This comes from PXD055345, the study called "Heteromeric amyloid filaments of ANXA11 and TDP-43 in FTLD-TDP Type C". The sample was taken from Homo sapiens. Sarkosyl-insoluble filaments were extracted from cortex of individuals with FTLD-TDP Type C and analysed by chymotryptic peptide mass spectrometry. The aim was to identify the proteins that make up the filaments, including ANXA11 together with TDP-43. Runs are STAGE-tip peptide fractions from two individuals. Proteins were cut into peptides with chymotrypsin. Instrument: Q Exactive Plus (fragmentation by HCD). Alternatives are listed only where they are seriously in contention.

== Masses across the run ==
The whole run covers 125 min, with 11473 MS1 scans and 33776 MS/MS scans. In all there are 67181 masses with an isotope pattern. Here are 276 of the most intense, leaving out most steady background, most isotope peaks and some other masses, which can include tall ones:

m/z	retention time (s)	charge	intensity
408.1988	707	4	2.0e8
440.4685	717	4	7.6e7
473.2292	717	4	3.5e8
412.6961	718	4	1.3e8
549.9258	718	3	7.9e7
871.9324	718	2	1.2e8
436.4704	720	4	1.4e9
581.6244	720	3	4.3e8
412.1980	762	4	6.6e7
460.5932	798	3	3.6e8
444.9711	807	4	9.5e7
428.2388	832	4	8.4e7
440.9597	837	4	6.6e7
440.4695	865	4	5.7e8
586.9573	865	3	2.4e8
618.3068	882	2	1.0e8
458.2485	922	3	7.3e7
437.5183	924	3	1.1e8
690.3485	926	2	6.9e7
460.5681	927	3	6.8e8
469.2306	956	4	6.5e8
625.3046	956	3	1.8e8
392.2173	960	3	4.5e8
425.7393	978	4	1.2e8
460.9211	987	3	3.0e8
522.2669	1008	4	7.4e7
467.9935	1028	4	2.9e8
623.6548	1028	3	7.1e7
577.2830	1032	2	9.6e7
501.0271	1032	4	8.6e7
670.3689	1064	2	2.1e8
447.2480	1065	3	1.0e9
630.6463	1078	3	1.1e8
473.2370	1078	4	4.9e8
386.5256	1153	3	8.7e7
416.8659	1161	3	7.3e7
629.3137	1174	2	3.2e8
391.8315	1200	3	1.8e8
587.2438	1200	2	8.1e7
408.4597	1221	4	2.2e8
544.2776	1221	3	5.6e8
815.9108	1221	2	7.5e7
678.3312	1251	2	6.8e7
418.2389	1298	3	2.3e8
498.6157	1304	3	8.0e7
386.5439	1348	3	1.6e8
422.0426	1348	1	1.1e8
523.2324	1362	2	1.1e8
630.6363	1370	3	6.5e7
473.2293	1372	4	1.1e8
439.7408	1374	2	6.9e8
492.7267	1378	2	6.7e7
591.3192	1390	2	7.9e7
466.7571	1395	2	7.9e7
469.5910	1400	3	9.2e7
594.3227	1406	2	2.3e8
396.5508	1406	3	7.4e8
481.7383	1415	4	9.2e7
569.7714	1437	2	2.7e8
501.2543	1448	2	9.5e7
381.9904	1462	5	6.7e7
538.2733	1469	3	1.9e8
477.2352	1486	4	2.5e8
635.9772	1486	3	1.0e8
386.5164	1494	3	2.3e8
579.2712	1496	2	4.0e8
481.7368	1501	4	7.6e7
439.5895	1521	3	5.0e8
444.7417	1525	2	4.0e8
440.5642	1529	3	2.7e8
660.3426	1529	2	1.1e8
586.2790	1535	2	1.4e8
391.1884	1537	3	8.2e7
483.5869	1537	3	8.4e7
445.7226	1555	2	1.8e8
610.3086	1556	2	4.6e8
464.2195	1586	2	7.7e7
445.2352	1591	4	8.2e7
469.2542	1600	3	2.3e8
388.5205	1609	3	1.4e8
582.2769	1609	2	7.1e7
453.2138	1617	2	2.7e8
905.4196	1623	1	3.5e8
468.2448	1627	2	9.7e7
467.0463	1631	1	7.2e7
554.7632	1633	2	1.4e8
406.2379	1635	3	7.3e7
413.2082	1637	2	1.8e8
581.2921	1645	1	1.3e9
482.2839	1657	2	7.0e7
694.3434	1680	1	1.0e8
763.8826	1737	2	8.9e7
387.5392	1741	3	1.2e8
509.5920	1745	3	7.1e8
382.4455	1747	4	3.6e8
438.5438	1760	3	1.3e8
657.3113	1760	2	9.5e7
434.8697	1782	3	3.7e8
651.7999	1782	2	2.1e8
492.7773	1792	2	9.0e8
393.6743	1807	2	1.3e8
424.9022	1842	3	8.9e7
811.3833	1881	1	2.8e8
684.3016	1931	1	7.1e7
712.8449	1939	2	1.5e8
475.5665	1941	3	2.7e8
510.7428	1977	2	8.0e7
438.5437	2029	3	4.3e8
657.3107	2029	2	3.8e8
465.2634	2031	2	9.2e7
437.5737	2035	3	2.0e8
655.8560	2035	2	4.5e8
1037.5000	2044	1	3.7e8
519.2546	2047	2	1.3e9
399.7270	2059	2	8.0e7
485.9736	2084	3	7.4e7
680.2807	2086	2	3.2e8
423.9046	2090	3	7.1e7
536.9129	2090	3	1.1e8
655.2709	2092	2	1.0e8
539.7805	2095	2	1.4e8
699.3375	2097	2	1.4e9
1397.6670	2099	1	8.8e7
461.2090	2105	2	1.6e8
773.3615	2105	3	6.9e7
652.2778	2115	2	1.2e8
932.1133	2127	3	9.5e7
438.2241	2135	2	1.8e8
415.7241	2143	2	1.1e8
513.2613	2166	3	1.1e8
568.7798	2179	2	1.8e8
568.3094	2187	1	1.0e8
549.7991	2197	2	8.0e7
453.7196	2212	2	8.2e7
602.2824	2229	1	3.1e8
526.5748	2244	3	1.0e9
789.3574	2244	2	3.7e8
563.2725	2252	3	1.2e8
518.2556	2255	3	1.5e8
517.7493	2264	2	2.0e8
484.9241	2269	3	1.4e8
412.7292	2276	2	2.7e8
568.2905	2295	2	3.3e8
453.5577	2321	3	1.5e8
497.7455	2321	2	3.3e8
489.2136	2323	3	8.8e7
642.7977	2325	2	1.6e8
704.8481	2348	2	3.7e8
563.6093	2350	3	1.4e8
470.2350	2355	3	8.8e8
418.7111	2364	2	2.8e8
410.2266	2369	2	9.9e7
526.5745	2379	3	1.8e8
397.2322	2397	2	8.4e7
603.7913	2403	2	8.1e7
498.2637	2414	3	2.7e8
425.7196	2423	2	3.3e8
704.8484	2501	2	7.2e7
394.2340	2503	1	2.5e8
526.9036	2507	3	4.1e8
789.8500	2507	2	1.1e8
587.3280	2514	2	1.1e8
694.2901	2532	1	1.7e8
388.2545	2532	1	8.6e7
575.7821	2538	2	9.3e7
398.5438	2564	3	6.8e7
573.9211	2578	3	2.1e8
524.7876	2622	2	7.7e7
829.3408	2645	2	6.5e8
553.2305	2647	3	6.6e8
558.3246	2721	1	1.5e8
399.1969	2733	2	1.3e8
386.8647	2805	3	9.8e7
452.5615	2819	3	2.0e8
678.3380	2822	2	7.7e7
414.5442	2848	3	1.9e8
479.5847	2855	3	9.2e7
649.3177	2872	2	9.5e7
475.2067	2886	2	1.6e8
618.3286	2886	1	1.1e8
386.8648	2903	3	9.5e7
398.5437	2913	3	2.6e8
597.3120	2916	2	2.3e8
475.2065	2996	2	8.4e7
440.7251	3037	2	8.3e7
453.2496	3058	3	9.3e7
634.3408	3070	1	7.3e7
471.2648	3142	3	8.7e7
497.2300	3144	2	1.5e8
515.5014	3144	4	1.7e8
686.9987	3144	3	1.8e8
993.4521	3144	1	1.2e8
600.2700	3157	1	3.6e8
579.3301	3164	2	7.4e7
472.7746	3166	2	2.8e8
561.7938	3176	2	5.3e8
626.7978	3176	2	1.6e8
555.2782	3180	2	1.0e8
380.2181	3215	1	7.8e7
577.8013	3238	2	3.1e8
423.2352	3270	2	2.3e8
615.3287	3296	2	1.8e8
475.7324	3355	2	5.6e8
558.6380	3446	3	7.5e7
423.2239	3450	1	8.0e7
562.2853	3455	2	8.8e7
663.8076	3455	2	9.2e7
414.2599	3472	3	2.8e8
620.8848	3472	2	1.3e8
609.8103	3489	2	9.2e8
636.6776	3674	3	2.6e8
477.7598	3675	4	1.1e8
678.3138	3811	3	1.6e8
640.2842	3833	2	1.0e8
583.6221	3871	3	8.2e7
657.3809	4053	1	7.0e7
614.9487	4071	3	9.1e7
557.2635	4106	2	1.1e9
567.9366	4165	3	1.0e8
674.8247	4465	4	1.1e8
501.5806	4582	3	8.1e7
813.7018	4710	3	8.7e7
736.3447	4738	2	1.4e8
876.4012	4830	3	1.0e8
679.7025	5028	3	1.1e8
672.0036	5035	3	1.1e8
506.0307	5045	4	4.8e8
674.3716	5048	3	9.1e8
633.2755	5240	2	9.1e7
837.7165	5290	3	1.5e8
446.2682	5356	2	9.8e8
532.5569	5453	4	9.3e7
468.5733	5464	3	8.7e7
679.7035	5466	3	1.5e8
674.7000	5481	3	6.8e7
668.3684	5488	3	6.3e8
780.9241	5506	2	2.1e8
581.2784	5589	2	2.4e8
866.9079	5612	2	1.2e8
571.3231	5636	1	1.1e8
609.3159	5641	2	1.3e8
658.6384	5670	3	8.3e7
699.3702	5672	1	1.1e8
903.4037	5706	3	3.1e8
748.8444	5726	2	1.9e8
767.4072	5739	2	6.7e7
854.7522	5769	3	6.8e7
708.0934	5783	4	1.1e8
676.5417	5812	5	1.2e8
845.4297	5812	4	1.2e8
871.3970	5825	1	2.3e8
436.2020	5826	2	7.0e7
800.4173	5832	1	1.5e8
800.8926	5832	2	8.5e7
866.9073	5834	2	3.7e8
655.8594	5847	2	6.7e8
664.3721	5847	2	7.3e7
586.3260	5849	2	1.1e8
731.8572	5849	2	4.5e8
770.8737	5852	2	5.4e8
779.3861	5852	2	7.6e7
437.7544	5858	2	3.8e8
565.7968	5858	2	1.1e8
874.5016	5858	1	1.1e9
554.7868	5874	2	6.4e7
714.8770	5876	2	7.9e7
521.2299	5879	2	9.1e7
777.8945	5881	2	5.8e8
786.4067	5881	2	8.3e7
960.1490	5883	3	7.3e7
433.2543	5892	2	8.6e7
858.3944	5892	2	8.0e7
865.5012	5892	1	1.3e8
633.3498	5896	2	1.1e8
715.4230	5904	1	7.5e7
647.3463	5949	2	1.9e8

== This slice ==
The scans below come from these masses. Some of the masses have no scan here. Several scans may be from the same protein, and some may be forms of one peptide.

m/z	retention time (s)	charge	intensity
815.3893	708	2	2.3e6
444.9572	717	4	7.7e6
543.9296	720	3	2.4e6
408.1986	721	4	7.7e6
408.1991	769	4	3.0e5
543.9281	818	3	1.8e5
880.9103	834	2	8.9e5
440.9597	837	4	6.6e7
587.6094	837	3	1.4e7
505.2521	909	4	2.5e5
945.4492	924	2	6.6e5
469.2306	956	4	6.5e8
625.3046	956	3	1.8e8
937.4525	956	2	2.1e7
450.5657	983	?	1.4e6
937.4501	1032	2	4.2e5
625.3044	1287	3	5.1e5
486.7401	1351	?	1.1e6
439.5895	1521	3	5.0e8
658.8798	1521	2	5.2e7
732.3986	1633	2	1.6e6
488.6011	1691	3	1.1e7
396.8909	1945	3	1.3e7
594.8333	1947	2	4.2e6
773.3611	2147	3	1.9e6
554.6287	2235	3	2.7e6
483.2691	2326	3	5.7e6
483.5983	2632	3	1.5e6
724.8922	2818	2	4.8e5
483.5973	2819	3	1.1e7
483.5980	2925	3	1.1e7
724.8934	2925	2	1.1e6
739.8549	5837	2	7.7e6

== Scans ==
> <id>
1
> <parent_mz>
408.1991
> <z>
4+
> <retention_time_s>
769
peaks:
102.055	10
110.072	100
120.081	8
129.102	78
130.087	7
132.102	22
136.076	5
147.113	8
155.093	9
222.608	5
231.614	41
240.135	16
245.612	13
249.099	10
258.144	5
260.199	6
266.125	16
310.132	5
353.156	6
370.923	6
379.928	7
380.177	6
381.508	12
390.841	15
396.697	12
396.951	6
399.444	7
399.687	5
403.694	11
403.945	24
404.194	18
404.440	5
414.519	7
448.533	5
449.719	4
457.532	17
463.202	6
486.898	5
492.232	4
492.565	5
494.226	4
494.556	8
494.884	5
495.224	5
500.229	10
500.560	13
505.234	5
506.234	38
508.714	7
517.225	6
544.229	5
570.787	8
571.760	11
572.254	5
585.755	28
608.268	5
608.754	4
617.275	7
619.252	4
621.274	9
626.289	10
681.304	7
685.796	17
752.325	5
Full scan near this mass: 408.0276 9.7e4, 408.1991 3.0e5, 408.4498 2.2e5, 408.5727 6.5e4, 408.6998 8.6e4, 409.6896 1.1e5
Ranking:
1. HQSHEEREHAEKL: 0.99
From: Ferritin heavy chain (FTH1, P02794)
Peak annotations: {"102.055": "imm(E)", "110.072": "imm(H)", "132.102": "y1", "240.135": "internal-EK-H2O", "245.612": "b4²⁺", "249.099": "b2-NH3", "258.144": "internal-EK", "260.199": "y2", "266.125": "b2", "310.132": "b5²⁺", "353.156": "b3", "390.841": "b9³⁺", "403.694": "parent-H2O⁴⁺", "403.945": "parent-NH3⁴⁺", "404.194": "parent-NH3⁴⁺ iso1", "414.519": "b10³⁺", "457.532": "b11³⁺", "500.229": "b12³⁺", "500.560": "b12³⁺ iso1", "508.714": "b8-NH3²⁺", "517.225": "b8²⁺", "570.787": "y9²⁺", "585.755": "b9²⁺", "619.252": "b5", "621.274": "b10²⁺", "685.796": "b11²⁺"}

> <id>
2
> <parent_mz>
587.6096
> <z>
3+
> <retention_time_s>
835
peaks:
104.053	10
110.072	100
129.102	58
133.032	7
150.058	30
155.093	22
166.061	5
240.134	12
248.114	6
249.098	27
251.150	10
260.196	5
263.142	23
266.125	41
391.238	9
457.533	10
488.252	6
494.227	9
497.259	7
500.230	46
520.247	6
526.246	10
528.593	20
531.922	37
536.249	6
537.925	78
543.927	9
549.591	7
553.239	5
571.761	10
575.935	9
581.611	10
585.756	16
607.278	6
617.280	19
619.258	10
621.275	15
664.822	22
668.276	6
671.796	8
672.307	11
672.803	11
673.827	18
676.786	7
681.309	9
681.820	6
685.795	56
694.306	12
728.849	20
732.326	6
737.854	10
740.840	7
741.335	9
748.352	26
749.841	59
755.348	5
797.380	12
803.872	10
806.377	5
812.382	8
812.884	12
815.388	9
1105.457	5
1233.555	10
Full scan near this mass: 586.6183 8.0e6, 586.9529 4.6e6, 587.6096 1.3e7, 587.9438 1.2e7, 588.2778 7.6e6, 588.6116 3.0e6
Against scan 1, the neutral mass is about 131.04 Da heavier. The peaks in common include that scan's b2, b5, b9²⁺, b10²⁺ and b11²⁺. Moved by the same mass: that scan's y1 to 263.142 (y2 here), y2 to 391.238 (y3 here).
Ranking:
1. HQSHEEREHAEKLM: 0.99
From: Ferritin heavy chain (FTH1, P02794)
Peak annotations: {"104.053": "imm(M)", "110.072": "imm(H)", "150.058": "y1", "248.114": "b2-H2O", "249.098": "b2-NH3", "263.142": "y2", "266.125": "b2", "391.238": "y3", "581.611": "parent-H2O³⁺", "585.756": "b9²⁺", "619.258": "b5", "621.275": "b10²⁺", "676.786": "b11-H2O²⁺", "685.795": "b11²⁺", "740.840": "b12-H2O²⁺", "741.335": "b12-NH3²⁺", "748.352": "y12²⁺", "749.841": "b12²⁺", "797.380": "b13-H2O²⁺", "803.872": "y13-NH3²⁺", "806.377": "b13²⁺", "812.382": "y13²⁺", "812.884": "y13²⁺ iso1"}

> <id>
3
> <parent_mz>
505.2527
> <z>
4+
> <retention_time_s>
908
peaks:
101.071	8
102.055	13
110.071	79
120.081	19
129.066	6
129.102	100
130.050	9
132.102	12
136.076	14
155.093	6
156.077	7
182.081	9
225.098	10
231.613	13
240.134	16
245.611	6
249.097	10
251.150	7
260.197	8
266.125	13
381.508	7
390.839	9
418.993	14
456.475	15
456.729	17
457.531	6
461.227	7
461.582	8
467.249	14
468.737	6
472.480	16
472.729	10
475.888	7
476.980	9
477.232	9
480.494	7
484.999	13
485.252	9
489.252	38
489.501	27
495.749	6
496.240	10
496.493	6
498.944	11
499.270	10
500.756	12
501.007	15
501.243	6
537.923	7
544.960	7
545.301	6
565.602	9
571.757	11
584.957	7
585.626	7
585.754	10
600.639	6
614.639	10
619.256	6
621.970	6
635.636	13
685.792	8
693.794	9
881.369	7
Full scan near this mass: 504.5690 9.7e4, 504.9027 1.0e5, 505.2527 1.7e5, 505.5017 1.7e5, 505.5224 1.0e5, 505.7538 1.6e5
Against scan 2, the neutral mass is about 257.17 Da heavier. The peaks in common include scan 2's b2, b5, b9²⁺ and b11²⁺.
Ranking:
1. HQSHEEREHAEKLM(+15.99)KL: 0.99
From: Ferritin heavy chain (FTH1, P02794)
Peak annotations: {"101.071": "imm(Q)", "102.055": "imm(E)", "110.071": "imm(H)", "132.102": "y1", "245.611": "b4²⁺", "249.097": "b2-NH3", "260.197": "y2", "266.125": "b2", "390.839": "b9³⁺", "457.531": "b11³⁺", "467.249": "y11³⁺", "489.252": "parent-CH4SO⁴⁺", "489.501": "parent-CH4SO⁴⁺ iso1", "500.756": "parent-H2O⁴⁺", "501.007": "parent-H2O⁴⁺ iso1", "537.923": "b13³⁺", "584.957": "y14³⁺", "585.754": "b9²⁺", "619.256": "b5", "685.792": "b11²⁺"}

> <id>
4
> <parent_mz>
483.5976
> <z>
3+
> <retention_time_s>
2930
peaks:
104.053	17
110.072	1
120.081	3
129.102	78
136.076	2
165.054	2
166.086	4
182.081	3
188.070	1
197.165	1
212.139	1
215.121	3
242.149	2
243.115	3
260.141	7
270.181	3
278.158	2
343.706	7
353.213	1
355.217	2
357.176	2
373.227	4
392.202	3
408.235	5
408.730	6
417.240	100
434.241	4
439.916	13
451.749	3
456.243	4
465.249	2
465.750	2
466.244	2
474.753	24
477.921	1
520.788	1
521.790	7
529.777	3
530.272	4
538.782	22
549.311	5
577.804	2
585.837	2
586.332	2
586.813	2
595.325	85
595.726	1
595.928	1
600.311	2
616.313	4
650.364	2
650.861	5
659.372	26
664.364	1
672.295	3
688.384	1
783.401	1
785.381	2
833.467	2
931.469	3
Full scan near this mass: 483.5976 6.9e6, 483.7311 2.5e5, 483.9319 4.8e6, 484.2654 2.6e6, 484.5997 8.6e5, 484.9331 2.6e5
Ranking:
1. MKLQN(+0.98)QRGGRIF: 0.99
From: Ferritin heavy chain (FTH1, P02794)
Peak annotations: {"104.053": "imm(M)", "120.081": "imm(F)", "166.086": "y1", "242.149": "internal-LQ", "243.115": "b2-NH3", "260.141": "b2", "353.213": "y6²⁺", "355.217": "b3-H2O", "357.176": "internal-LQN(+0.98)", "373.227": "b3", "408.730": "y7-NH3²⁺", "417.240": "y7²⁺", "439.916": "y11³⁺", "466.244": "y8-NH3²⁺", "474.753": "y8²⁺", "477.921": "parent-NH3³⁺", "530.272": "y9-NH3²⁺", "538.782": "y9²⁺", "549.311": "y5", "586.813": "y10-NH3²⁺", "595.325": "y10²⁺", "616.313": "b5", "650.861": "y11-NH3²⁺", "659.372": "y11²⁺", "688.384": "y6-NH3", "833.467": "y7", "931.469": "y8-NH3"}

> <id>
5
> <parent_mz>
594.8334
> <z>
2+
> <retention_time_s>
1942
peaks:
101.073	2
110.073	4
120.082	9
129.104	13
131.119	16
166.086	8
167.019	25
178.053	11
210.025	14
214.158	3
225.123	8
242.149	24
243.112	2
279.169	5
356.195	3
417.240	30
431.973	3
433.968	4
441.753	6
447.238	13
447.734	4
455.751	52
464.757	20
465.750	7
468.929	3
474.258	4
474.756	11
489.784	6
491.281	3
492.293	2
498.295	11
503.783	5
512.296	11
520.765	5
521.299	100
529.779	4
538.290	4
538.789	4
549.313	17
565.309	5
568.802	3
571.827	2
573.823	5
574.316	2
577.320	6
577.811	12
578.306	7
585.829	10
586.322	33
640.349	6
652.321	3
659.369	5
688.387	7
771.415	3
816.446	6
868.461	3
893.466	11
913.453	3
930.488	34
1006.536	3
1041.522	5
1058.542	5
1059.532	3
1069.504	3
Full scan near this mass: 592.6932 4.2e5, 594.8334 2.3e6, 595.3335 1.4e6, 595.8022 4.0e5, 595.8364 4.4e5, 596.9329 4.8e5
Against scan 4, the neutral mass is about 260.12 Da lighter. Shared peaks include that scan's y1, y5 and y7²⁺. Shifted by that mass: that scan's b5 to 356.195 (b3 here).
Ranking:
1. LQNQRGGRIF: 0.99
From: Ferritin heavy chain (FTH1, P02794)
Peak annotations: {"120.082": "imm(F)", "166.086": "y1", "214.158": "a2", "225.123": "b2-NH3", "242.149": "b2", "279.169": "y2", "356.195": "b3", "417.240": "y7²⁺", "447.238": "b8-NH3²⁺", "455.751": "b8²⁺", "465.750": "y8-NH3²⁺", "474.258": "y8²⁺", "492.293": "y4", "503.783": "b9-NH3²⁺", "512.296": "b9²⁺", "529.779": "y9-NH3²⁺", "538.290": "y9²⁺", "538.789": "y9²⁺ iso1", "549.313": "y5", "585.829": "parent-H2O²⁺", "586.322": "parent-NH3²⁺", "640.349": "b5", "688.387": "y6-NH3", "816.446": "y7-NH3", "893.466": "b8-NH3", "930.488": "y8-NH3", "1058.542": "y9-NH3"}

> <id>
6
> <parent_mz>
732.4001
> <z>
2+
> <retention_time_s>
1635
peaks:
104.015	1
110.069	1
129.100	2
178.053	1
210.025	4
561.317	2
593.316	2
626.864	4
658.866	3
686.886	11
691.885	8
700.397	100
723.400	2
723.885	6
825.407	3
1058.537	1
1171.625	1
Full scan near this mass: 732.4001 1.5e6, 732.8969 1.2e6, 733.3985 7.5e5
Ranking:
1. M(+15.99)KLQNQRGGRIF: 0.60
2. anything else: 0.40
From: Ferritin heavy chain (FTH1, P02794), if the peptide is right
Peak annotations: {"593.316": "b10²⁺", "700.397": "parent-CH4SO²⁺", "723.400": "parent-H2O²⁺", "723.885": "parent-NH3²⁺", "1058.537": "y9-NH3", "1171.625": "y10-NH3"}

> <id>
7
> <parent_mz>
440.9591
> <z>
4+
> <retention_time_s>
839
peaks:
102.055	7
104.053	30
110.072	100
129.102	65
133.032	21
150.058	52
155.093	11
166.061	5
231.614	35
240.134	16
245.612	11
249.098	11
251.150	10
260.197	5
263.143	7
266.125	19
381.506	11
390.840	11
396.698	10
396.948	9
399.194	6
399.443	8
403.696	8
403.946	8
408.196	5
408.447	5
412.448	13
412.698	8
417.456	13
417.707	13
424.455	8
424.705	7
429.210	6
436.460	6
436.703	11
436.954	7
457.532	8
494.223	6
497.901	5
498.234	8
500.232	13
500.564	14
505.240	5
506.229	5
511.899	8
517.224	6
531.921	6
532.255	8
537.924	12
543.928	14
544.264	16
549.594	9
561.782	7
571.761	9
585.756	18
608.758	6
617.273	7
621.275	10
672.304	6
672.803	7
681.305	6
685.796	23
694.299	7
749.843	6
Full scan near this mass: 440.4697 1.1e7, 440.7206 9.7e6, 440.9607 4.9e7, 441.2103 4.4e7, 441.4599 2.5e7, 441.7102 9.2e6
The same neutral mass as scan 2, in a different charge state and at about the same time. The peaks in common include scan 2's b2, b9²⁺, b10²⁺, b11²⁺, b12²⁺, y1 and y2.
Ranking:
1. HQSHEEREHAEKLM: 0.99
From: Ferritin heavy chain (FTH1, P02794)
Peak annotations: {"102.055": "imm(E)", "104.053": "imm(M)", "110.072": "imm(H)", "150.058": "y1", "245.612": "b4²⁺", "249.098": "b2-NH3", "263.143": "y2", "266.125": "b2", "390.840": "b9³⁺", "429.210": "y7²⁺", "436.460": "parent-H2O⁴⁺", "436.703": "parent-NH3⁴⁺", "436.954": "parent-NH3⁴⁺ iso1", "457.532": "b11³⁺", "500.232": "b12³⁺", "500.564": "b12³⁺ iso1", "517.224": "b8²⁺", "537.924": "b13³⁺", "585.756": "b9²⁺", "621.275": "b10²⁺", "685.796": "b11²⁺", "749.843": "b12²⁺"}

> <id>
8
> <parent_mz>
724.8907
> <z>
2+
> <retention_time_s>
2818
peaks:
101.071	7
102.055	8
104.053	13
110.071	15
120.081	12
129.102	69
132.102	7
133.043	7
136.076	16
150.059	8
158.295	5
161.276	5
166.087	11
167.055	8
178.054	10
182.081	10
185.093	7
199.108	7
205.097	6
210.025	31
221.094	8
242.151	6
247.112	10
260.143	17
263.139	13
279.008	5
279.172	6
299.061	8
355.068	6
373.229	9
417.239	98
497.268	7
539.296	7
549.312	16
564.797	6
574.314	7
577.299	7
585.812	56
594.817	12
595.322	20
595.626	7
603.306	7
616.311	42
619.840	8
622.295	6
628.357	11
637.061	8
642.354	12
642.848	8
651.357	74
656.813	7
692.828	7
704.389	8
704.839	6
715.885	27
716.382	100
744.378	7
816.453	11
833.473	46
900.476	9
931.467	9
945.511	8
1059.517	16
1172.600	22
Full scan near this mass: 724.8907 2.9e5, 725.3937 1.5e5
The same neutral mass as scan 4, at another charge, but 2 min earlier. Shared peaks include that scan's b2, b3, b5, y1, y5, y7, y7²⁺ and y10²⁺.
Ranking:
1. MKLQN(+0.98)QRGGRIF: 0.99
From: Ferritin heavy chain (FTH1, P02794)
Peak annotations: {"101.071": "imm(Q)", "104.053": "imm(M)", "120.081": "imm(F)", "166.087": "y1", "242.151": "internal-LQ", "260.143": "b2", "279.172": "y2", "373.229": "b3", "417.239": "y7²⁺", "549.312": "y5", "577.299": "b10-NH3²⁺", "585.812": "b10²⁺", "595.322": "y10²⁺", "616.311": "b5", "642.354": "b11²⁺", "715.885": "parent-H2O²⁺", "716.382": "parent-NH3²⁺", "744.378": "b6", "816.453": "y7-NH3", "833.473": "y7", "900.476": "b7", "931.467": "y8-NH3", "1059.517": "y9-NH3", "1172.600": "y10-NH3"}

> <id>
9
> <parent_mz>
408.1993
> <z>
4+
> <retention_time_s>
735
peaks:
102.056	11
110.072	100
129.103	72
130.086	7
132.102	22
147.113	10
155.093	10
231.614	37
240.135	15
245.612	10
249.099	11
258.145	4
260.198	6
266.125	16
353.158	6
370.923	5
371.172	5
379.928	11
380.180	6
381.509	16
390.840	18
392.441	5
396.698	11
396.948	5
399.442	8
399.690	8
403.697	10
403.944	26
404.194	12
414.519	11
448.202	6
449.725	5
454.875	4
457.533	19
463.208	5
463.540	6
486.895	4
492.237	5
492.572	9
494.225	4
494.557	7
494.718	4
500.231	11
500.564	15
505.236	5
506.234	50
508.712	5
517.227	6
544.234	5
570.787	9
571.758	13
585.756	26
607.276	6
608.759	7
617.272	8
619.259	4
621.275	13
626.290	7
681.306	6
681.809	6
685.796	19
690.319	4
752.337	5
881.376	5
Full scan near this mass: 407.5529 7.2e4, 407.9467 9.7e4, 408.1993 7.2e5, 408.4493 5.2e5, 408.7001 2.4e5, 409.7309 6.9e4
Same precursor as scan 1. The peaks in common include scan 1's b10²⁺, b10³⁺, b11²⁺, b11³⁺, b12³⁺, y1, y2 and y9²⁺.
Ranking:
1. HQSHEEREHAEKL: 0.99
From: Ferritin heavy chain (FTH1, P02794)
Peak annotations: {"102.056": "imm(E)", "110.072": "imm(H)", "132.102": "y1", "240.135": "internal-EK-H2O", "245.612": "b4²⁺", "249.099": "b2-NH3", "258.145": "internal-EK", "260.198": "y2", "266.125": "b2", "353.158": "b3", "390.840": "b9³⁺", "403.697": "parent-H2O⁴⁺", "403.944": "parent-NH3⁴⁺", "404.194": "parent-NH3⁴⁺ iso1", "414.519": "b10³⁺", "457.533": "b11³⁺", "500.231": "b12³⁺", "500.564": "b12³⁺ iso1", "508.712": "b8-NH3²⁺", "517.227": "b8²⁺", "544.234": "internal-EERE", "570.787": "y9²⁺", "585.756": "b9²⁺", "619.259": "b5", "621.275": "b10²⁺", "685.796": "b11²⁺"}

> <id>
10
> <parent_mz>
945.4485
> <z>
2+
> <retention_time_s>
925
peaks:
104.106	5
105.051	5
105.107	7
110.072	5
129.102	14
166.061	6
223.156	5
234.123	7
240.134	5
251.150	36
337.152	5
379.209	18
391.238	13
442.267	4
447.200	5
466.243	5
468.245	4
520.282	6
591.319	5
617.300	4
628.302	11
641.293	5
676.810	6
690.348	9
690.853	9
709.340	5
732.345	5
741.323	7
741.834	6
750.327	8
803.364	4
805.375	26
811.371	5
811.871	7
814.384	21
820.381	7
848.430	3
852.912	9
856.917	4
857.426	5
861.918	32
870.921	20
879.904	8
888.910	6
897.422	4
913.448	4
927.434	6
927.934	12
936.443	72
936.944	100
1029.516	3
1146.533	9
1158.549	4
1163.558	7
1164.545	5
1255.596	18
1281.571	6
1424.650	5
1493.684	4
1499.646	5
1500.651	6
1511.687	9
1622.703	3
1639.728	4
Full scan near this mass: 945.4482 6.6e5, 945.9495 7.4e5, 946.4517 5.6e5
Relative to scan 2, this peptide measures about 129.08 Da heavier. Shared peaks include that scan's y3. Moved by the same mass, divided by the ion's charge: that scan's b11²⁺ to 750.327 (b12²⁺ here), b12²⁺ to 814.384 (b13²⁺ here), b13²⁺ to 870.921 (b14²⁺ here).
Ranking:
1. LHQSHEEREH(+15.99)AEKLM: 0.99
From: Ferritin heavy chain (FTH1, P02794)
Peak annotations: {"110.072": "imm(H)", "223.156": "a2", "251.150": "b2", "379.209": "b3", "391.238": "y3", "442.267": "internal-AEKL", "466.243": "b4", "520.282": "y4", "591.319": "y5", "641.293": "b10-H2O²⁺", "676.810": "b11-H2O²⁺", "732.345": "b6", "741.323": "b12-H2O²⁺", "741.834": "b12-NH3²⁺", "750.327": "b12²⁺", "805.375": "b13-H2O²⁺", "811.371": "y13-H2O²⁺", "811.871": "y13-NH3²⁺", "814.384": "b13²⁺", "820.381": "y13²⁺", "861.918": "b14-H2O²⁺", "870.921": "b14²⁺", "879.904": "y14-H2O²⁺", "888.910": "y14²⁺", "936.443": "parent-H2O²⁺", "936.944": "parent-NH3²⁺", "1029.516": "y8", "1146.533": "b9", "1158.549": "y9", "1281.571": "b10-H2O", "1424.650": "y11", "1493.684": "y12-H2O", "1499.646": "b12", "1500.651": "b12 iso1", "1511.687": "y12", "1622.703": "y13-NH3", "1639.728": "y13"}

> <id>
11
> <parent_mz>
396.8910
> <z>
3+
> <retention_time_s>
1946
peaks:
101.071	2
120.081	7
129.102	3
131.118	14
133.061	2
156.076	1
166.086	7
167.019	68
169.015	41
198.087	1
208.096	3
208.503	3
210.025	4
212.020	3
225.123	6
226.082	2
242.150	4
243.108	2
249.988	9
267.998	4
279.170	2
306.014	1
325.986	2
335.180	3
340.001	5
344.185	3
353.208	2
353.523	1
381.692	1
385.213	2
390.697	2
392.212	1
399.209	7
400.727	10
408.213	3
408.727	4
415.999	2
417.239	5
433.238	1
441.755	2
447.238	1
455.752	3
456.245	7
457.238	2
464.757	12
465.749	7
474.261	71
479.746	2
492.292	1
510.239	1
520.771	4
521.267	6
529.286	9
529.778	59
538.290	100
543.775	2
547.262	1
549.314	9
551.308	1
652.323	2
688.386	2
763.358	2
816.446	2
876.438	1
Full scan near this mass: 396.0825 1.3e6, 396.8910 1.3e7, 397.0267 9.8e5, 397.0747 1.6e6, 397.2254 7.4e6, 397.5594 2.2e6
Same neutral mass as scan 5, in a different charge state and at about the same time. The peaks in common include scan 5's b8²⁺, y1, y2, y4, y5, y7²⁺, y8²⁺ and y9²⁺.
Ranking:
1. LQNQRGGRIF: 0.99
From: Ferritin heavy chain (FTH1, P02794)
Peak annotations: {"101.071": "imm(Q)", "120.081": "imm(F)", "166.086": "y1", "225.123": "b2-NH3", "242.150": "b2", "243.108": "internal-QN", "279.170": "y2", "353.208": "y6²⁺", "399.209": "internal-NQR", "408.727": "y7-NH3²⁺", "417.239": "y7²⁺", "447.238": "b8-NH3²⁺", "455.752": "b8²⁺", "465.749": "y8-NH3²⁺", "474.261": "y8²⁺", "492.292": "y4", "529.778": "y9-NH3²⁺", "538.290": "y9²⁺", "549.314": "y5", "688.386": "y6-NH3", "816.446": "y7-NH3"}

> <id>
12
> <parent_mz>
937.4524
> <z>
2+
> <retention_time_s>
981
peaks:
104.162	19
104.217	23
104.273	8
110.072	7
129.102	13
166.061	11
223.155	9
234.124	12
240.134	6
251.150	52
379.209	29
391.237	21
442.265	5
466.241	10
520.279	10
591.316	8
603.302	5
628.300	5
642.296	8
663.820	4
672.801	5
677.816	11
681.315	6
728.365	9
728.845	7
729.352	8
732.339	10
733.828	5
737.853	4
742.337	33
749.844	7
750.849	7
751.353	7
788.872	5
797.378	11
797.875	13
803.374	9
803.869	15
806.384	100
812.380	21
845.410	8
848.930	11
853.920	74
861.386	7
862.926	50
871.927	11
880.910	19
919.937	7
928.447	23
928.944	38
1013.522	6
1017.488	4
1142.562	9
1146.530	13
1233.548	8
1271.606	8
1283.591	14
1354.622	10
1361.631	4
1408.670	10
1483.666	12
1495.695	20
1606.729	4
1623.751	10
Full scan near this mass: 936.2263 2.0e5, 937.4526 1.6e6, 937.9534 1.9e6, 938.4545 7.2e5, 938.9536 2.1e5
Compared with scan 10, this peptide measures about 15.99 Da lighter. Recurring here: that scan's b2, b3, b4, b6, b9, y3, y4 and y5. Shifted by that mass, divided by the ion's charge: that scan's b12 to 1483.666, b12²⁺ to 742.337, b13²⁺ to 806.384, b14²⁺ to 862.926, y8 to 1013.522.
Ranking:
1. LHQSHEEREHAEKLM: 0.99
From: Ferritin heavy chain (FTH1, P02794)
Peak annotations: {"110.072": "imm(H)", "223.155": "a2", "251.150": "b2", "379.209": "b3", "391.237": "y3", "442.265": "internal-AEKL", "466.241": "b4", "520.279": "y4", "591.316": "y5", "603.302": "b5", "642.296": "b10²⁺", "677.816": "b11²⁺", "732.339": "b6", "733.828": "b12-NH3²⁺", "742.337": "b12²⁺", "797.378": "b13-H2O²⁺", "797.875": "b13-NH3²⁺", "803.374": "y13-H2O²⁺", "803.869": "y13-NH3²⁺", "806.384": "b13²⁺", "812.380": "y13²⁺", "853.920": "b14-H2O²⁺", "861.386": "b7", "862.926": "b14²⁺", "880.910": "y14²⁺", "928.447": "parent-H2O²⁺", "928.944": "parent-NH3²⁺", "1013.522": "y8", "1017.488": "b8", "1142.562": "y9", "1146.530": "b9", "1271.606": "y10", "1283.591": "b10", "1354.622": "b11", "1408.670": "y11", "1483.666": "b12", "1495.695": "y12", "1606.729": "y13-NH3", "1623.751": "y13"}

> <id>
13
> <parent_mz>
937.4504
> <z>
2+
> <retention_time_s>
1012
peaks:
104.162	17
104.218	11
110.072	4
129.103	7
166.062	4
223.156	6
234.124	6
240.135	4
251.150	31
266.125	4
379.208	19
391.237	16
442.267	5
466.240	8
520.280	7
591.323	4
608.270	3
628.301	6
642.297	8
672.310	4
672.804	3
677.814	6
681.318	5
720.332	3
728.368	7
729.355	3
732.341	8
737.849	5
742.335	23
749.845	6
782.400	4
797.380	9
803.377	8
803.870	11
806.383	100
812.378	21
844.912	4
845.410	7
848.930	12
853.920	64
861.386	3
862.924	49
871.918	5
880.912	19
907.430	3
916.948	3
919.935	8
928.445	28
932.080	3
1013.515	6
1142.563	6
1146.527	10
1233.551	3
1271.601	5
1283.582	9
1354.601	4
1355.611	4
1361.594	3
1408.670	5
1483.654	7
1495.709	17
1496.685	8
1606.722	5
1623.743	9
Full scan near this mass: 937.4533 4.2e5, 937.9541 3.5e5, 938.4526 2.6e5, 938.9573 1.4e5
The same precursor as scan 12. Shared peaks include that scan's y8, y9, y10, y11, y12, y13, y13²⁺ and y14²⁺.
Ranking:
1. LHQSHEEREHAEKLM: 0.99
From: Ferritin heavy chain (FTH1, P02794)
Peak annotations: {"110.072": "imm(H)", "223.156": "a2", "251.150": "b2", "266.125": "internal-HQ", "379.208": "b3", "391.237": "y3", "442.267": "internal-AEKL", "466.240": "b4", "520.280": "y4", "591.323": "y5", "642.297": "b10²⁺", "677.814": "b11²⁺", "728.368": "y6", "732.341": "b6", "742.335": "b12²⁺", "797.380": "b13-H2O²⁺", "803.377": "y13-H2O²⁺", "803.870": "y13-NH3²⁺", "806.383": "b13²⁺", "812.378": "y13²⁺", "853.920": "b14-H2O²⁺", "861.386": "b7", "862.924": "b14²⁺", "880.912": "y14²⁺", "928.445": "parent-H2O²⁺", "1013.515": "y8", "1142.563": "y9", "1146.527": "b9", "1271.601": "y10", "1283.582": "b10", "1408.670": "y11", "1483.654": "b12", "1495.709": "y12", "1606.722": "y13-NH3", "1623.743": "y13"}

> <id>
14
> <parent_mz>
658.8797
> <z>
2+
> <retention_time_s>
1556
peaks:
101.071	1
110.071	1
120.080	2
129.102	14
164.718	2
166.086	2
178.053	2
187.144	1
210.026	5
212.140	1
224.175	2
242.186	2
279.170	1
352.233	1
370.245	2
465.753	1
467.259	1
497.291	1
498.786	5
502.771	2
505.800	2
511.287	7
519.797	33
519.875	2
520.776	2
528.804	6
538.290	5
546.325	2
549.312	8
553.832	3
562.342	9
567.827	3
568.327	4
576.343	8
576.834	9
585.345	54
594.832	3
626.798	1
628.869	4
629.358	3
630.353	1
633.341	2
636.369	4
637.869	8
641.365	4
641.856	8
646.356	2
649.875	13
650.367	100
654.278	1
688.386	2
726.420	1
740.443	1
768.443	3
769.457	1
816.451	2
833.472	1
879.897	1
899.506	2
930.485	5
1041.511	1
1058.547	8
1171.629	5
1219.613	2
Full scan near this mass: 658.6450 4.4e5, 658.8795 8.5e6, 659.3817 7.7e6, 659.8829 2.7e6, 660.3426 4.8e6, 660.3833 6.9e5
Against scan 5, this peptide measures about 128.09 Da heavier. The peaks in common include that scan's y1, y2, y5 and y9²⁺. Shifted by that mass, divided by the ion's charge: scan 5's b2 to 370.245 (b3 here), b5 to 768.443 (b6 here), b8²⁺ to 519.797 (b9²⁺ here), b9²⁺ to 576.343 (b10²⁺ here).
Ranking:
1. KLQNQRGGRIF: 0.99
From: Ferritin heavy chain (FTH1, P02794)
Peak annotations: {"101.071": "imm(Q)", "120.080": "imm(F)", "166.086": "y1", "224.175": "b2-H2O", "242.186": "b2", "279.170": "y2", "352.233": "b3-H2O", "370.245": "b3", "465.753": "y8-NH3²⁺", "467.259": "b4-NH3", "511.287": "b9-NH3²⁺", "519.797": "b9²⁺", "538.290": "y9²⁺", "549.312": "y5", "567.827": "b10-NH3²⁺", "568.327": "b10-NH3²⁺ iso1", "576.343": "b10²⁺", "594.832": "y10²⁺", "649.875": "parent-H2O²⁺", "650.367": "parent-NH3²⁺", "688.386": "y6-NH3", "768.443": "b6", "816.451": "y7-NH3", "833.472": "y7", "930.485": "y8-NH3", "1058.547": "y9-NH3", "1171.629": "y10-NH3"}

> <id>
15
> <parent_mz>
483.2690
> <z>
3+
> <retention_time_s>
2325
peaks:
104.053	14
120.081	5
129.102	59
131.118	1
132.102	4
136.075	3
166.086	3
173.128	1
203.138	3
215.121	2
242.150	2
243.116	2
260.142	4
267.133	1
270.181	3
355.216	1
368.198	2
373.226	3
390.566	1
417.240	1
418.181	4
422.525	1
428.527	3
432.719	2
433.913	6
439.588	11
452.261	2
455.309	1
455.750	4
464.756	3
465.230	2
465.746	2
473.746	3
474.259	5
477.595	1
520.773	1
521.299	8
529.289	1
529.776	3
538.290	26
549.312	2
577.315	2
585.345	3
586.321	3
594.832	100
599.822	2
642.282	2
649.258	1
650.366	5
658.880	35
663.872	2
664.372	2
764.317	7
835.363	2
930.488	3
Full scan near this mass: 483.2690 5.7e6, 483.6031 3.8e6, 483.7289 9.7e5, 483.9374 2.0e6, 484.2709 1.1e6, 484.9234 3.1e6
Against scan 8, this peptide measures about 0.98 Da lighter. The peaks in common include that scan's b2, b3, y1, y5 and y7²⁺. Moved by the same mass, divided by the ion's charge: scan 8's y10²⁺ to 594.832.
Ranking:
1. MKLQNQRGGRIF: 0.99
From: Ferritin heavy chain (FTH1, P02794)
Peak annotations: {"104.053": "imm(M)", "120.081": "imm(F)", "166.086": "y1", "242.150": "internal-LQ", "243.116": "b2-NH3", "260.142": "b2", "355.216": "b3-H2O", "373.226": "b3", "417.240": "y7²⁺", "439.588": "y11³⁺", "465.746": "y8-NH3²⁺", "474.259": "y8²⁺", "477.595": "parent-NH3³⁺", "529.776": "y9-NH3²⁺", "538.290": "y9²⁺", "549.312": "y5", "586.321": "y10-NH3²⁺", "594.832": "y10²⁺", "650.366": "y11-NH3²⁺", "658.880": "y11²⁺", "930.488": "y8-NH3"}

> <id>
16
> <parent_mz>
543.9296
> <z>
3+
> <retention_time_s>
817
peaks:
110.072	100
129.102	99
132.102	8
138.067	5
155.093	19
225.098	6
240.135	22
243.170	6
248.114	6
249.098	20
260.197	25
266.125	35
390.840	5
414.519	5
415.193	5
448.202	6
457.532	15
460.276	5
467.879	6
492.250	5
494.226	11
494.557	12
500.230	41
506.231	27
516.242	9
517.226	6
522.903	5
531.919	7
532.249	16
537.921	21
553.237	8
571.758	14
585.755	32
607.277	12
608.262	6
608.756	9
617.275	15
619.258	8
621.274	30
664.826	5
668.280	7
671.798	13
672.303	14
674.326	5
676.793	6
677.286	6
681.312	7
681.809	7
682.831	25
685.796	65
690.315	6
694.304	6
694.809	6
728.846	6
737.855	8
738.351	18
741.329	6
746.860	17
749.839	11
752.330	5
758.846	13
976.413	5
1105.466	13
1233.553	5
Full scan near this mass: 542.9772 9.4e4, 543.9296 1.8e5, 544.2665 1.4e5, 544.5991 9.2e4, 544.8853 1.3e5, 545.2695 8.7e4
Same neutral mass as scan 1, at another charge. Recurring here: that scan's b2, b5, b8²⁺, b9²⁺, b10²⁺, b11²⁺, y1 and y2.
Ranking:
1. HQSHEEREHAEKL: 0.99
From: Ferritin heavy chain (FTH1, P02794)
Peak annotations: {"110.072": "imm(H)", "132.102": "y1", "225.098": "internal-SH", "243.170": "y2-NH3", "248.114": "b2-H2O", "249.098": "b2-NH3", "260.197": "y2", "266.125": "b2", "415.193": "internal-EER", "460.276": "y4", "517.226": "b8²⁺", "537.921": "parent-H2O³⁺", "585.755": "b9²⁺", "619.258": "b5", "621.274": "b10²⁺", "676.793": "b11-H2O²⁺", "677.286": "b11-NH3²⁺", "682.831": "y11²⁺", "685.796": "b11²⁺", "737.855": "y12-H2O²⁺", "738.351": "y12-NH3²⁺", "741.329": "b12-NH3²⁺", "746.860": "y12²⁺", "749.839": "b12²⁺"}

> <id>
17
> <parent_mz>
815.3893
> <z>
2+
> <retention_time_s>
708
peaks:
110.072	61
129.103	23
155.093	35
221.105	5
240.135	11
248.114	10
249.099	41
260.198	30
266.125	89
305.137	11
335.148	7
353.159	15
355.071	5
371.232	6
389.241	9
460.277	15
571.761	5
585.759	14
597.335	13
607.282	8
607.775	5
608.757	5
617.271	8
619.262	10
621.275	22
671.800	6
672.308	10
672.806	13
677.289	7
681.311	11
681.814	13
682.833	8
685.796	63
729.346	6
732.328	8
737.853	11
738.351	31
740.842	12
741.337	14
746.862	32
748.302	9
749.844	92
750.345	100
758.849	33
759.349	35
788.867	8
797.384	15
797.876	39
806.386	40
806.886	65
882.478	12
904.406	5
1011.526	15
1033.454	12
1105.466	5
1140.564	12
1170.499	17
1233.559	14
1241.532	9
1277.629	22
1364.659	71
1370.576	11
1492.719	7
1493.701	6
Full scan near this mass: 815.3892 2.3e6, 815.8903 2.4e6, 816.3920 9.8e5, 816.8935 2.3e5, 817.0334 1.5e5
The same neutral mass as scan 16, in a different charge state, but 2 min earlier. Recurring here: scan 16's b9²⁺, b10²⁺, b11²⁺, b12²⁺, y2, y4, y11²⁺ and y12²⁺.
Ranking:
1. HQSHEEREHAEKL: 0.99
From: Ferritin heavy chain (FTH1, P02794)
Peak annotations: {"110.072": "imm(H)", "248.114": "b2-H2O", "249.099": "b2-NH3", "260.198": "y2", "266.125": "b2", "335.148": "b3-H2O", "353.159": "b3", "371.232": "y3-H2O", "389.241": "y3", "460.277": "y4", "585.759": "b9²⁺", "597.335": "y5", "619.262": "b5", "621.275": "b10²⁺", "677.289": "b11-NH3²⁺", "682.833": "y11²⁺", "685.796": "b11²⁺", "737.853": "y12-H2O²⁺", "738.351": "y12-NH3²⁺", "740.842": "b12-H2O²⁺", "741.337": "b12-NH3²⁺", "746.862": "y12²⁺", "748.302": "b6", "749.844": "b12²⁺", "750.345": "b12²⁺ iso1", "806.386": "parent-H2O²⁺", "806.886": "parent-NH3²⁺", "882.478": "y7", "904.406": "b7", "1011.526": "y8", "1033.454": "b8", "1140.564": "y9", "1170.499": "b9", "1241.532": "b10", "1277.629": "y10", "1364.659": "y11", "1370.576": "b11", "1492.719": "y12"}

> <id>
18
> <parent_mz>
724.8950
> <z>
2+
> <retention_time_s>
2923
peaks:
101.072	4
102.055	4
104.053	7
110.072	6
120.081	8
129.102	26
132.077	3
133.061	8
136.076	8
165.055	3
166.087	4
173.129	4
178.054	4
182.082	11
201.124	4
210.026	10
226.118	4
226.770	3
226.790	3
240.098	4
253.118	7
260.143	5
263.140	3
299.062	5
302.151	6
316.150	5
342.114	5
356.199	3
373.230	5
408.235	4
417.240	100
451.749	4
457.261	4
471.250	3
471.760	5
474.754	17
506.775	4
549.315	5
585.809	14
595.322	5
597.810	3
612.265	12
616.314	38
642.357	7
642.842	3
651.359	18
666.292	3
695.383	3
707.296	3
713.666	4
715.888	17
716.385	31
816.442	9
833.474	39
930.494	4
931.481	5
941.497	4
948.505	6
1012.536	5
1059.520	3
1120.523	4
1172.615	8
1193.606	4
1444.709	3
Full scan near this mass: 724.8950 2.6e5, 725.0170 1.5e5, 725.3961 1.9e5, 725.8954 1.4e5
The same neutral mass as scan 4, in a different charge state and at about the same time. Recurring here: scan 4's b3, b5, y1, y5, y7, y7²⁺, y8²⁺ and y10²⁺.
Ranking:
1. MKLQN(+0.98)QRGGRIF: 0.99
From: Ferritin heavy chain (FTH1, P02794)
Peak annotations: {"101.072": "imm(Q)", "104.053": "imm(M)", "120.081": "imm(F)", "166.087": "y1", "260.143": "b2", "356.199": "b3-NH3", "373.230": "b3", "417.240": "y7²⁺", "474.754": "y8²⁺", "549.315": "y5", "585.809": "b10²⁺", "595.322": "y10²⁺", "616.314": "b5", "642.357": "b11²⁺", "715.888": "parent-H2O²⁺", "716.385": "parent-NH3²⁺", "816.442": "y7-NH3", "833.474": "y7", "931.481": "y8-NH3", "948.505": "y8", "1059.520": "y9-NH3", "1172.615": "y10-NH3"}

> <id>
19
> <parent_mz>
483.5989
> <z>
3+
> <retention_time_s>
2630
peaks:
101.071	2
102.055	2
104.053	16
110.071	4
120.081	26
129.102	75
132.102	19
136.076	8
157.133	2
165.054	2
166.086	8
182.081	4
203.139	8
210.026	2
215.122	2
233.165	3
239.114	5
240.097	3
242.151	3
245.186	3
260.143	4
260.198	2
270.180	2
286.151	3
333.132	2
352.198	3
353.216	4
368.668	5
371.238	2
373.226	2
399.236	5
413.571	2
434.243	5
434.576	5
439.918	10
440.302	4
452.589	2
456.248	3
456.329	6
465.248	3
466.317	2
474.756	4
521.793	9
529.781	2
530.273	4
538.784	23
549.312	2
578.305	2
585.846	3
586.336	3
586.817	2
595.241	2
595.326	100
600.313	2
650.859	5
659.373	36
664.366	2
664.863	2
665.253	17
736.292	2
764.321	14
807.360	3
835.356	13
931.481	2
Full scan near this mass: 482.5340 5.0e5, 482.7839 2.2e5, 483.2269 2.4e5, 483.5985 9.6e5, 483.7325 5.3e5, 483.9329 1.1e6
The same neutral mass as scan 18, at another charge, but 5 min earlier. A modification may sit on another residue here, which would move the fragments between the two sites. Shared peaks include that scan's b2, b3, y1, y5, y8²⁺ and y10²⁺.
Ranking:
1. MKLQNQ(+0.98)RGGRIF: 0.55
2. MKLQN(+0.98)QRGGRIF: 0.40
From: Ferritin heavy chain (FTH1, P02794)
Peak annotations for the first candidate: {"101.071": "imm(Q)", "104.053": "imm(M)", "120.081": "imm(F)", "166.086": "y1", "242.151": "internal-LQ", "260.143": "b2", "286.151": "internal-Q(+0.98)R", "373.226": "b3", "439.918": "y11³⁺", "474.756": "y8²⁺", "530.273": "y9-NH3²⁺", "538.784": "y9²⁺", "549.312": "y5", "586.817": "y10-NH3²⁺", "595.326": "y10²⁺", "650.859": "y11-NH3²⁺", "659.373": "y11²⁺", "931.481": "y8-NH3"}

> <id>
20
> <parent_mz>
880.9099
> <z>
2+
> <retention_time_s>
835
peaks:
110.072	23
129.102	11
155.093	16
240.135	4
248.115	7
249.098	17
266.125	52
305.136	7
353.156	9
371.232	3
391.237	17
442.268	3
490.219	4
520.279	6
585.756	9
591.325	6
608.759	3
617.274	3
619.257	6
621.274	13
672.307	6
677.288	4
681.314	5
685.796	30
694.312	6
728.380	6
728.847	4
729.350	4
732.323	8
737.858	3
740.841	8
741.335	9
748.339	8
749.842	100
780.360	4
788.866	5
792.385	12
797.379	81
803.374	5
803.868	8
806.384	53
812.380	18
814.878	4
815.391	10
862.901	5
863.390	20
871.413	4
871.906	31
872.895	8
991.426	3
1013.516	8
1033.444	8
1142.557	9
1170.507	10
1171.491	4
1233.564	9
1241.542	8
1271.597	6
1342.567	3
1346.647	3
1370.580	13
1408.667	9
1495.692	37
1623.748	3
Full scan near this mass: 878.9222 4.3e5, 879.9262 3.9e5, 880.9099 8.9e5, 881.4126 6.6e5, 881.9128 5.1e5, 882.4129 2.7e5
Same neutral mass as scan 2, at another charge and at about the same time. The peaks in common include scan 2's b5, b9²⁺, b10²⁺, b11²⁺, b12²⁺, b13²⁺, y3 and y13²⁺.
Ranking:
1. HQSHEEREHAEKLM: 0.99
From: Ferritin heavy chain (FTH1, P02794)
Peak annotations: {"110.072": "imm(H)", "248.115": "b2-H2O", "249.098": "b2-NH3", "266.125": "b2", "353.156": "b3", "391.237": "y3", "442.268": "internal-AEKL", "490.219": "b4", "520.279": "y4", "585.756": "b9²⁺", "619.257": "b5", "621.274": "b10²⁺", "677.288": "b11-NH3²⁺", "685.796": "b11²⁺", "728.380": "y6", "740.841": "b12-H2O²⁺", "741.335": "b12-NH3²⁺", "749.842": "b12²⁺", "797.379": "b13-H2O²⁺", "803.374": "y13-H2O²⁺", "803.868": "y13-NH3²⁺", "806.384": "b13²⁺", "812.380": "y13²⁺", "871.906": "parent-H2O²⁺", "1013.516": "y8", "1033.444": "b8", "1142.557": "y9", "1170.507": "b9", "1241.542": "b10", "1271.597": "y10", "1370.580": "b11", "1408.667": "y11", "1495.692": "y12", "1623.748": "y13"}

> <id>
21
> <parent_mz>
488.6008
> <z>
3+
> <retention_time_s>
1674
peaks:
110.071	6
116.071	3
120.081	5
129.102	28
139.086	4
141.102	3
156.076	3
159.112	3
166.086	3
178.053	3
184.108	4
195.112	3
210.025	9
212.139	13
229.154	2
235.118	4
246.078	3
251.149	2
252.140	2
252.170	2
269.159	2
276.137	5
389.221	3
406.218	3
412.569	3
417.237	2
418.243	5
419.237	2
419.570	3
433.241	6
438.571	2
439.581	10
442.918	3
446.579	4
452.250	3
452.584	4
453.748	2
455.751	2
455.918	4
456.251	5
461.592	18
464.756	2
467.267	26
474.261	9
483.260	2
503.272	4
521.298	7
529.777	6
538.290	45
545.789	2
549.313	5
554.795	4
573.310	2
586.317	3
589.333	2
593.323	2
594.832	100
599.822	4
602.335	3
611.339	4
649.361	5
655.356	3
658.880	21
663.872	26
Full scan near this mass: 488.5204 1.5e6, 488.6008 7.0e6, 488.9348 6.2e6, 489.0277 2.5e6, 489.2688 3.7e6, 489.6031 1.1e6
Relative to scan 15, the neutral mass is about 16.00 Da heavier. The peaks in common include that scan's y1, y5, y7²⁺, y8²⁺, y9²⁺, y10²⁺ and y11²⁺. Moved by the same mass: that scan's b2 to 276.137, b3 to 389.221.
Ranking:
1. M(+15.99)KLQNQRGGRIF: 0.99
From: Ferritin heavy chain (FTH1, P02794)
Peak annotations: {"120.081": "imm(F)", "166.086": "y1", "195.112": "b3²⁺", "212.139": "b2-CH4SO", "276.137": "b2", "389.221": "b3", "417.237": "y7²⁺", "418.243": "y3-NH3", "467.267": "parent-CH4SO³⁺", "474.261": "y8²⁺", "529.777": "y9-NH3²⁺", "538.290": "y9²⁺", "549.313": "y5", "586.317": "y10-NH3²⁺", "594.832": "y10²⁺", "658.880": "y11²⁺"}

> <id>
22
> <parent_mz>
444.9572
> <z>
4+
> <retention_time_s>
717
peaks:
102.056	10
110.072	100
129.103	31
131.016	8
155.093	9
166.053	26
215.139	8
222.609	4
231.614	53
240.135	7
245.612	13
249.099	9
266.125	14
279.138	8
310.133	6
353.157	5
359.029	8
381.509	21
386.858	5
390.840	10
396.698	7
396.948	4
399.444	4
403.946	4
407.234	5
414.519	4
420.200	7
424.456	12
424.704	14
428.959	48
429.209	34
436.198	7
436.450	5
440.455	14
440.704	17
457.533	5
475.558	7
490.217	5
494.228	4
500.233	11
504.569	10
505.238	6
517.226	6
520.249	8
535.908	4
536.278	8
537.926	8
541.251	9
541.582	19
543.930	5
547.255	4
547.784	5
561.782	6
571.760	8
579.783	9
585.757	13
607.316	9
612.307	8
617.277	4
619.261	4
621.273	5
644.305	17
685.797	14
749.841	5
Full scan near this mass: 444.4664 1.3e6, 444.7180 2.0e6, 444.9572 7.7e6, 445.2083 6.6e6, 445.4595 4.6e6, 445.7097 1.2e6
Compared with scan 7, the neutral mass is about 15.99 Da heavier. Recurring here: that scan's b9²⁺, b9³⁺, b10²⁺, b11²⁺, b11³⁺, b12²⁺, b12³⁺ and b13³⁺. Moved by the same mass: that scan's y1 to 166.053, y2 to 279.138.
Ranking:
1. HQSHEEREHAEKLM(+15.99): 0.99
From: Ferritin heavy chain (FTH1, P02794)
Peak annotations: {"102.056": "imm(E)", "110.072": "imm(H)", "166.053": "y1", "215.139": "y2-CH4SO", "245.612": "b4²⁺", "249.099": "b2-NH3", "266.125": "b2", "279.138": "y2", "310.133": "b5²⁺", "353.157": "b3", "386.858": "y9³⁺", "390.840": "b9³⁺", "407.234": "y3", "414.519": "b10³⁺", "428.959": "parent-CH4SO⁴⁺", "429.209": "parent-CH4SO⁴⁺ iso1", "440.455": "parent-H2O⁴⁺", "440.704": "parent-NH3⁴⁺", "457.533": "b11³⁺", "475.558": "y11³⁺", "490.217": "b4", "500.233": "b12³⁺", "504.569": "y12³⁺", "517.226": "b8²⁺", "536.278": "y4", "537.926": "b13³⁺", "547.255": "y13³⁺", "547.784": "y9-CH4SO²⁺", "579.783": "y9²⁺", "585.757": "b9²⁺", "607.316": "y5", "612.307": "y10-CH4SO²⁺", "619.261": "b5", "621.273": "b10²⁺", "644.305": "y10²⁺", "685.797": "b11²⁺", "749.841": "b12²⁺"}

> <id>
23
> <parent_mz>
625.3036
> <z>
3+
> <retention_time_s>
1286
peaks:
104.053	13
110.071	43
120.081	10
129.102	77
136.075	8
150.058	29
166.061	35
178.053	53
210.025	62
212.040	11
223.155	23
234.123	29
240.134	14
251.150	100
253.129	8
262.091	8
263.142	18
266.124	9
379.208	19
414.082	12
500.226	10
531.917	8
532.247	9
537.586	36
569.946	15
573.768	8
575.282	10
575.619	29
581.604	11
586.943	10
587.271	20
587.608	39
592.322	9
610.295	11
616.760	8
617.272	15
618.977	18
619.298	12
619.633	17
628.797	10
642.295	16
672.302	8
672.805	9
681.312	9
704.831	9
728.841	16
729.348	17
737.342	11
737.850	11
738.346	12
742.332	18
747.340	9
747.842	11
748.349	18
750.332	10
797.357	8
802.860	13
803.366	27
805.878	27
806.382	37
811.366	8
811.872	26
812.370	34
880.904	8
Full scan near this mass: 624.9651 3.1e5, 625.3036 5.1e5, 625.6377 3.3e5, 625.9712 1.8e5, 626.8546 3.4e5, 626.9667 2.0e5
The same neutral mass as scan 12, at another charge, but 5 min later. Shared peaks include scan 12's b2, b3, b10²⁺, b12²⁺, b13²⁺, y13²⁺ and y14²⁺.
Ranking:
1. LHQSHEEREHAEKLM: 0.99
From: Ferritin heavy chain (FTH1, P02794)
Peak annotations: {"104.053": "imm(M)", "110.071": "imm(H)", "150.058": "y1", "223.155": "a2", "251.150": "b2", "263.142": "y2", "379.208": "b3", "573.768": "b9²⁺", "587.608": "y14³⁺", "619.298": "parent-H2O³⁺", "619.633": "parent-NH3³⁺", "642.295": "b10²⁺", "704.831": "y11²⁺", "742.332": "b12²⁺", "748.349": "y12²⁺", "803.366": "y13-H2O²⁺", "806.382": "b13²⁺", "812.370": "y13²⁺", "880.904": "y14²⁺"}

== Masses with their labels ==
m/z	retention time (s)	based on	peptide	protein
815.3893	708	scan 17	HQSHEEREHAEKL	FTH1
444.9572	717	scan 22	HQSHEEREHAEKLM(+15.99)	FTH1
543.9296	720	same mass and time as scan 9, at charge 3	HQSHEEREHAEKL	FTH1
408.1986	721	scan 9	HQSHEEREHAEKL	FTH1
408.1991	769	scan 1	HQSHEEREHAEKL	FTH1
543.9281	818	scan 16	HQSHEEREHAEKL	FTH1
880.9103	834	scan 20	HQSHEEREHAEKLM	FTH1
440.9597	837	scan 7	HQSHEEREHAEKLM	FTH1
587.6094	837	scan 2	HQSHEEREHAEKLM	FTH1
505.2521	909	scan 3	HQSHEEREHAEKLM(+15.99)KL	FTH1
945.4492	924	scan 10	LHQSHEEREH(+15.99)AEKLM	FTH1
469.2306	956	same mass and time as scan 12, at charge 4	LHQSHEEREHAEKLM	FTH1
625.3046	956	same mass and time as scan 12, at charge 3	LHQSHEEREHAEKLM	FTH1
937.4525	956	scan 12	LHQSHEEREHAEKLM	FTH1
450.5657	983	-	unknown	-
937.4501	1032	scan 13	LHQSHEEREHAEKLM	FTH1
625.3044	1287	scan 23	LHQSHEEREHAEKLM	FTH1
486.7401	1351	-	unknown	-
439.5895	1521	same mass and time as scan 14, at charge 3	KLQNQRGGRIF	FTH1
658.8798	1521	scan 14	KLQNQRGGRIF	FTH1
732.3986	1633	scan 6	M(+15.99)KLQNQRGGRIF (uncertain)	FTH1, if the peptide is right
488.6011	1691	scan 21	M(+15.99)KLQNQRGGRIF	FTH1
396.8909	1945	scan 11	LQNQRGGRIF	FTH1
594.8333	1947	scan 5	LQNQRGGRIF	FTH1
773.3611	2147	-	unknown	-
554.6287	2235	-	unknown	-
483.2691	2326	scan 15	MKLQNQRGGRIF	FTH1
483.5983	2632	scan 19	MKLQNQ(+0.98)RGGRIF (site uncertain)	FTH1
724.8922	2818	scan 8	MKLQN(+0.98)QRGGRIF	FTH1
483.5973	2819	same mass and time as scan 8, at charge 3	MKLQN(+0.98)QRGGRIF	FTH1
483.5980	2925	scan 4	MKLQN(+0.98)QRGGRIF	FTH1
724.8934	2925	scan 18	MKLQN(+0.98)QRGGRIF	FTH1
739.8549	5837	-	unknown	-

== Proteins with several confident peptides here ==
- Scans 1, 2, 3, 4, 5, 7, 8, 9, 10, 11, 12, 13, 14, 15, 16, 17, 18, 19, 20, 21, 22 and 23: 7 peptides of Ferritin heavy chain (FTH1, P02794). These scans cover residues 57-82 of its 183 residues. Scan 6 may belong here too.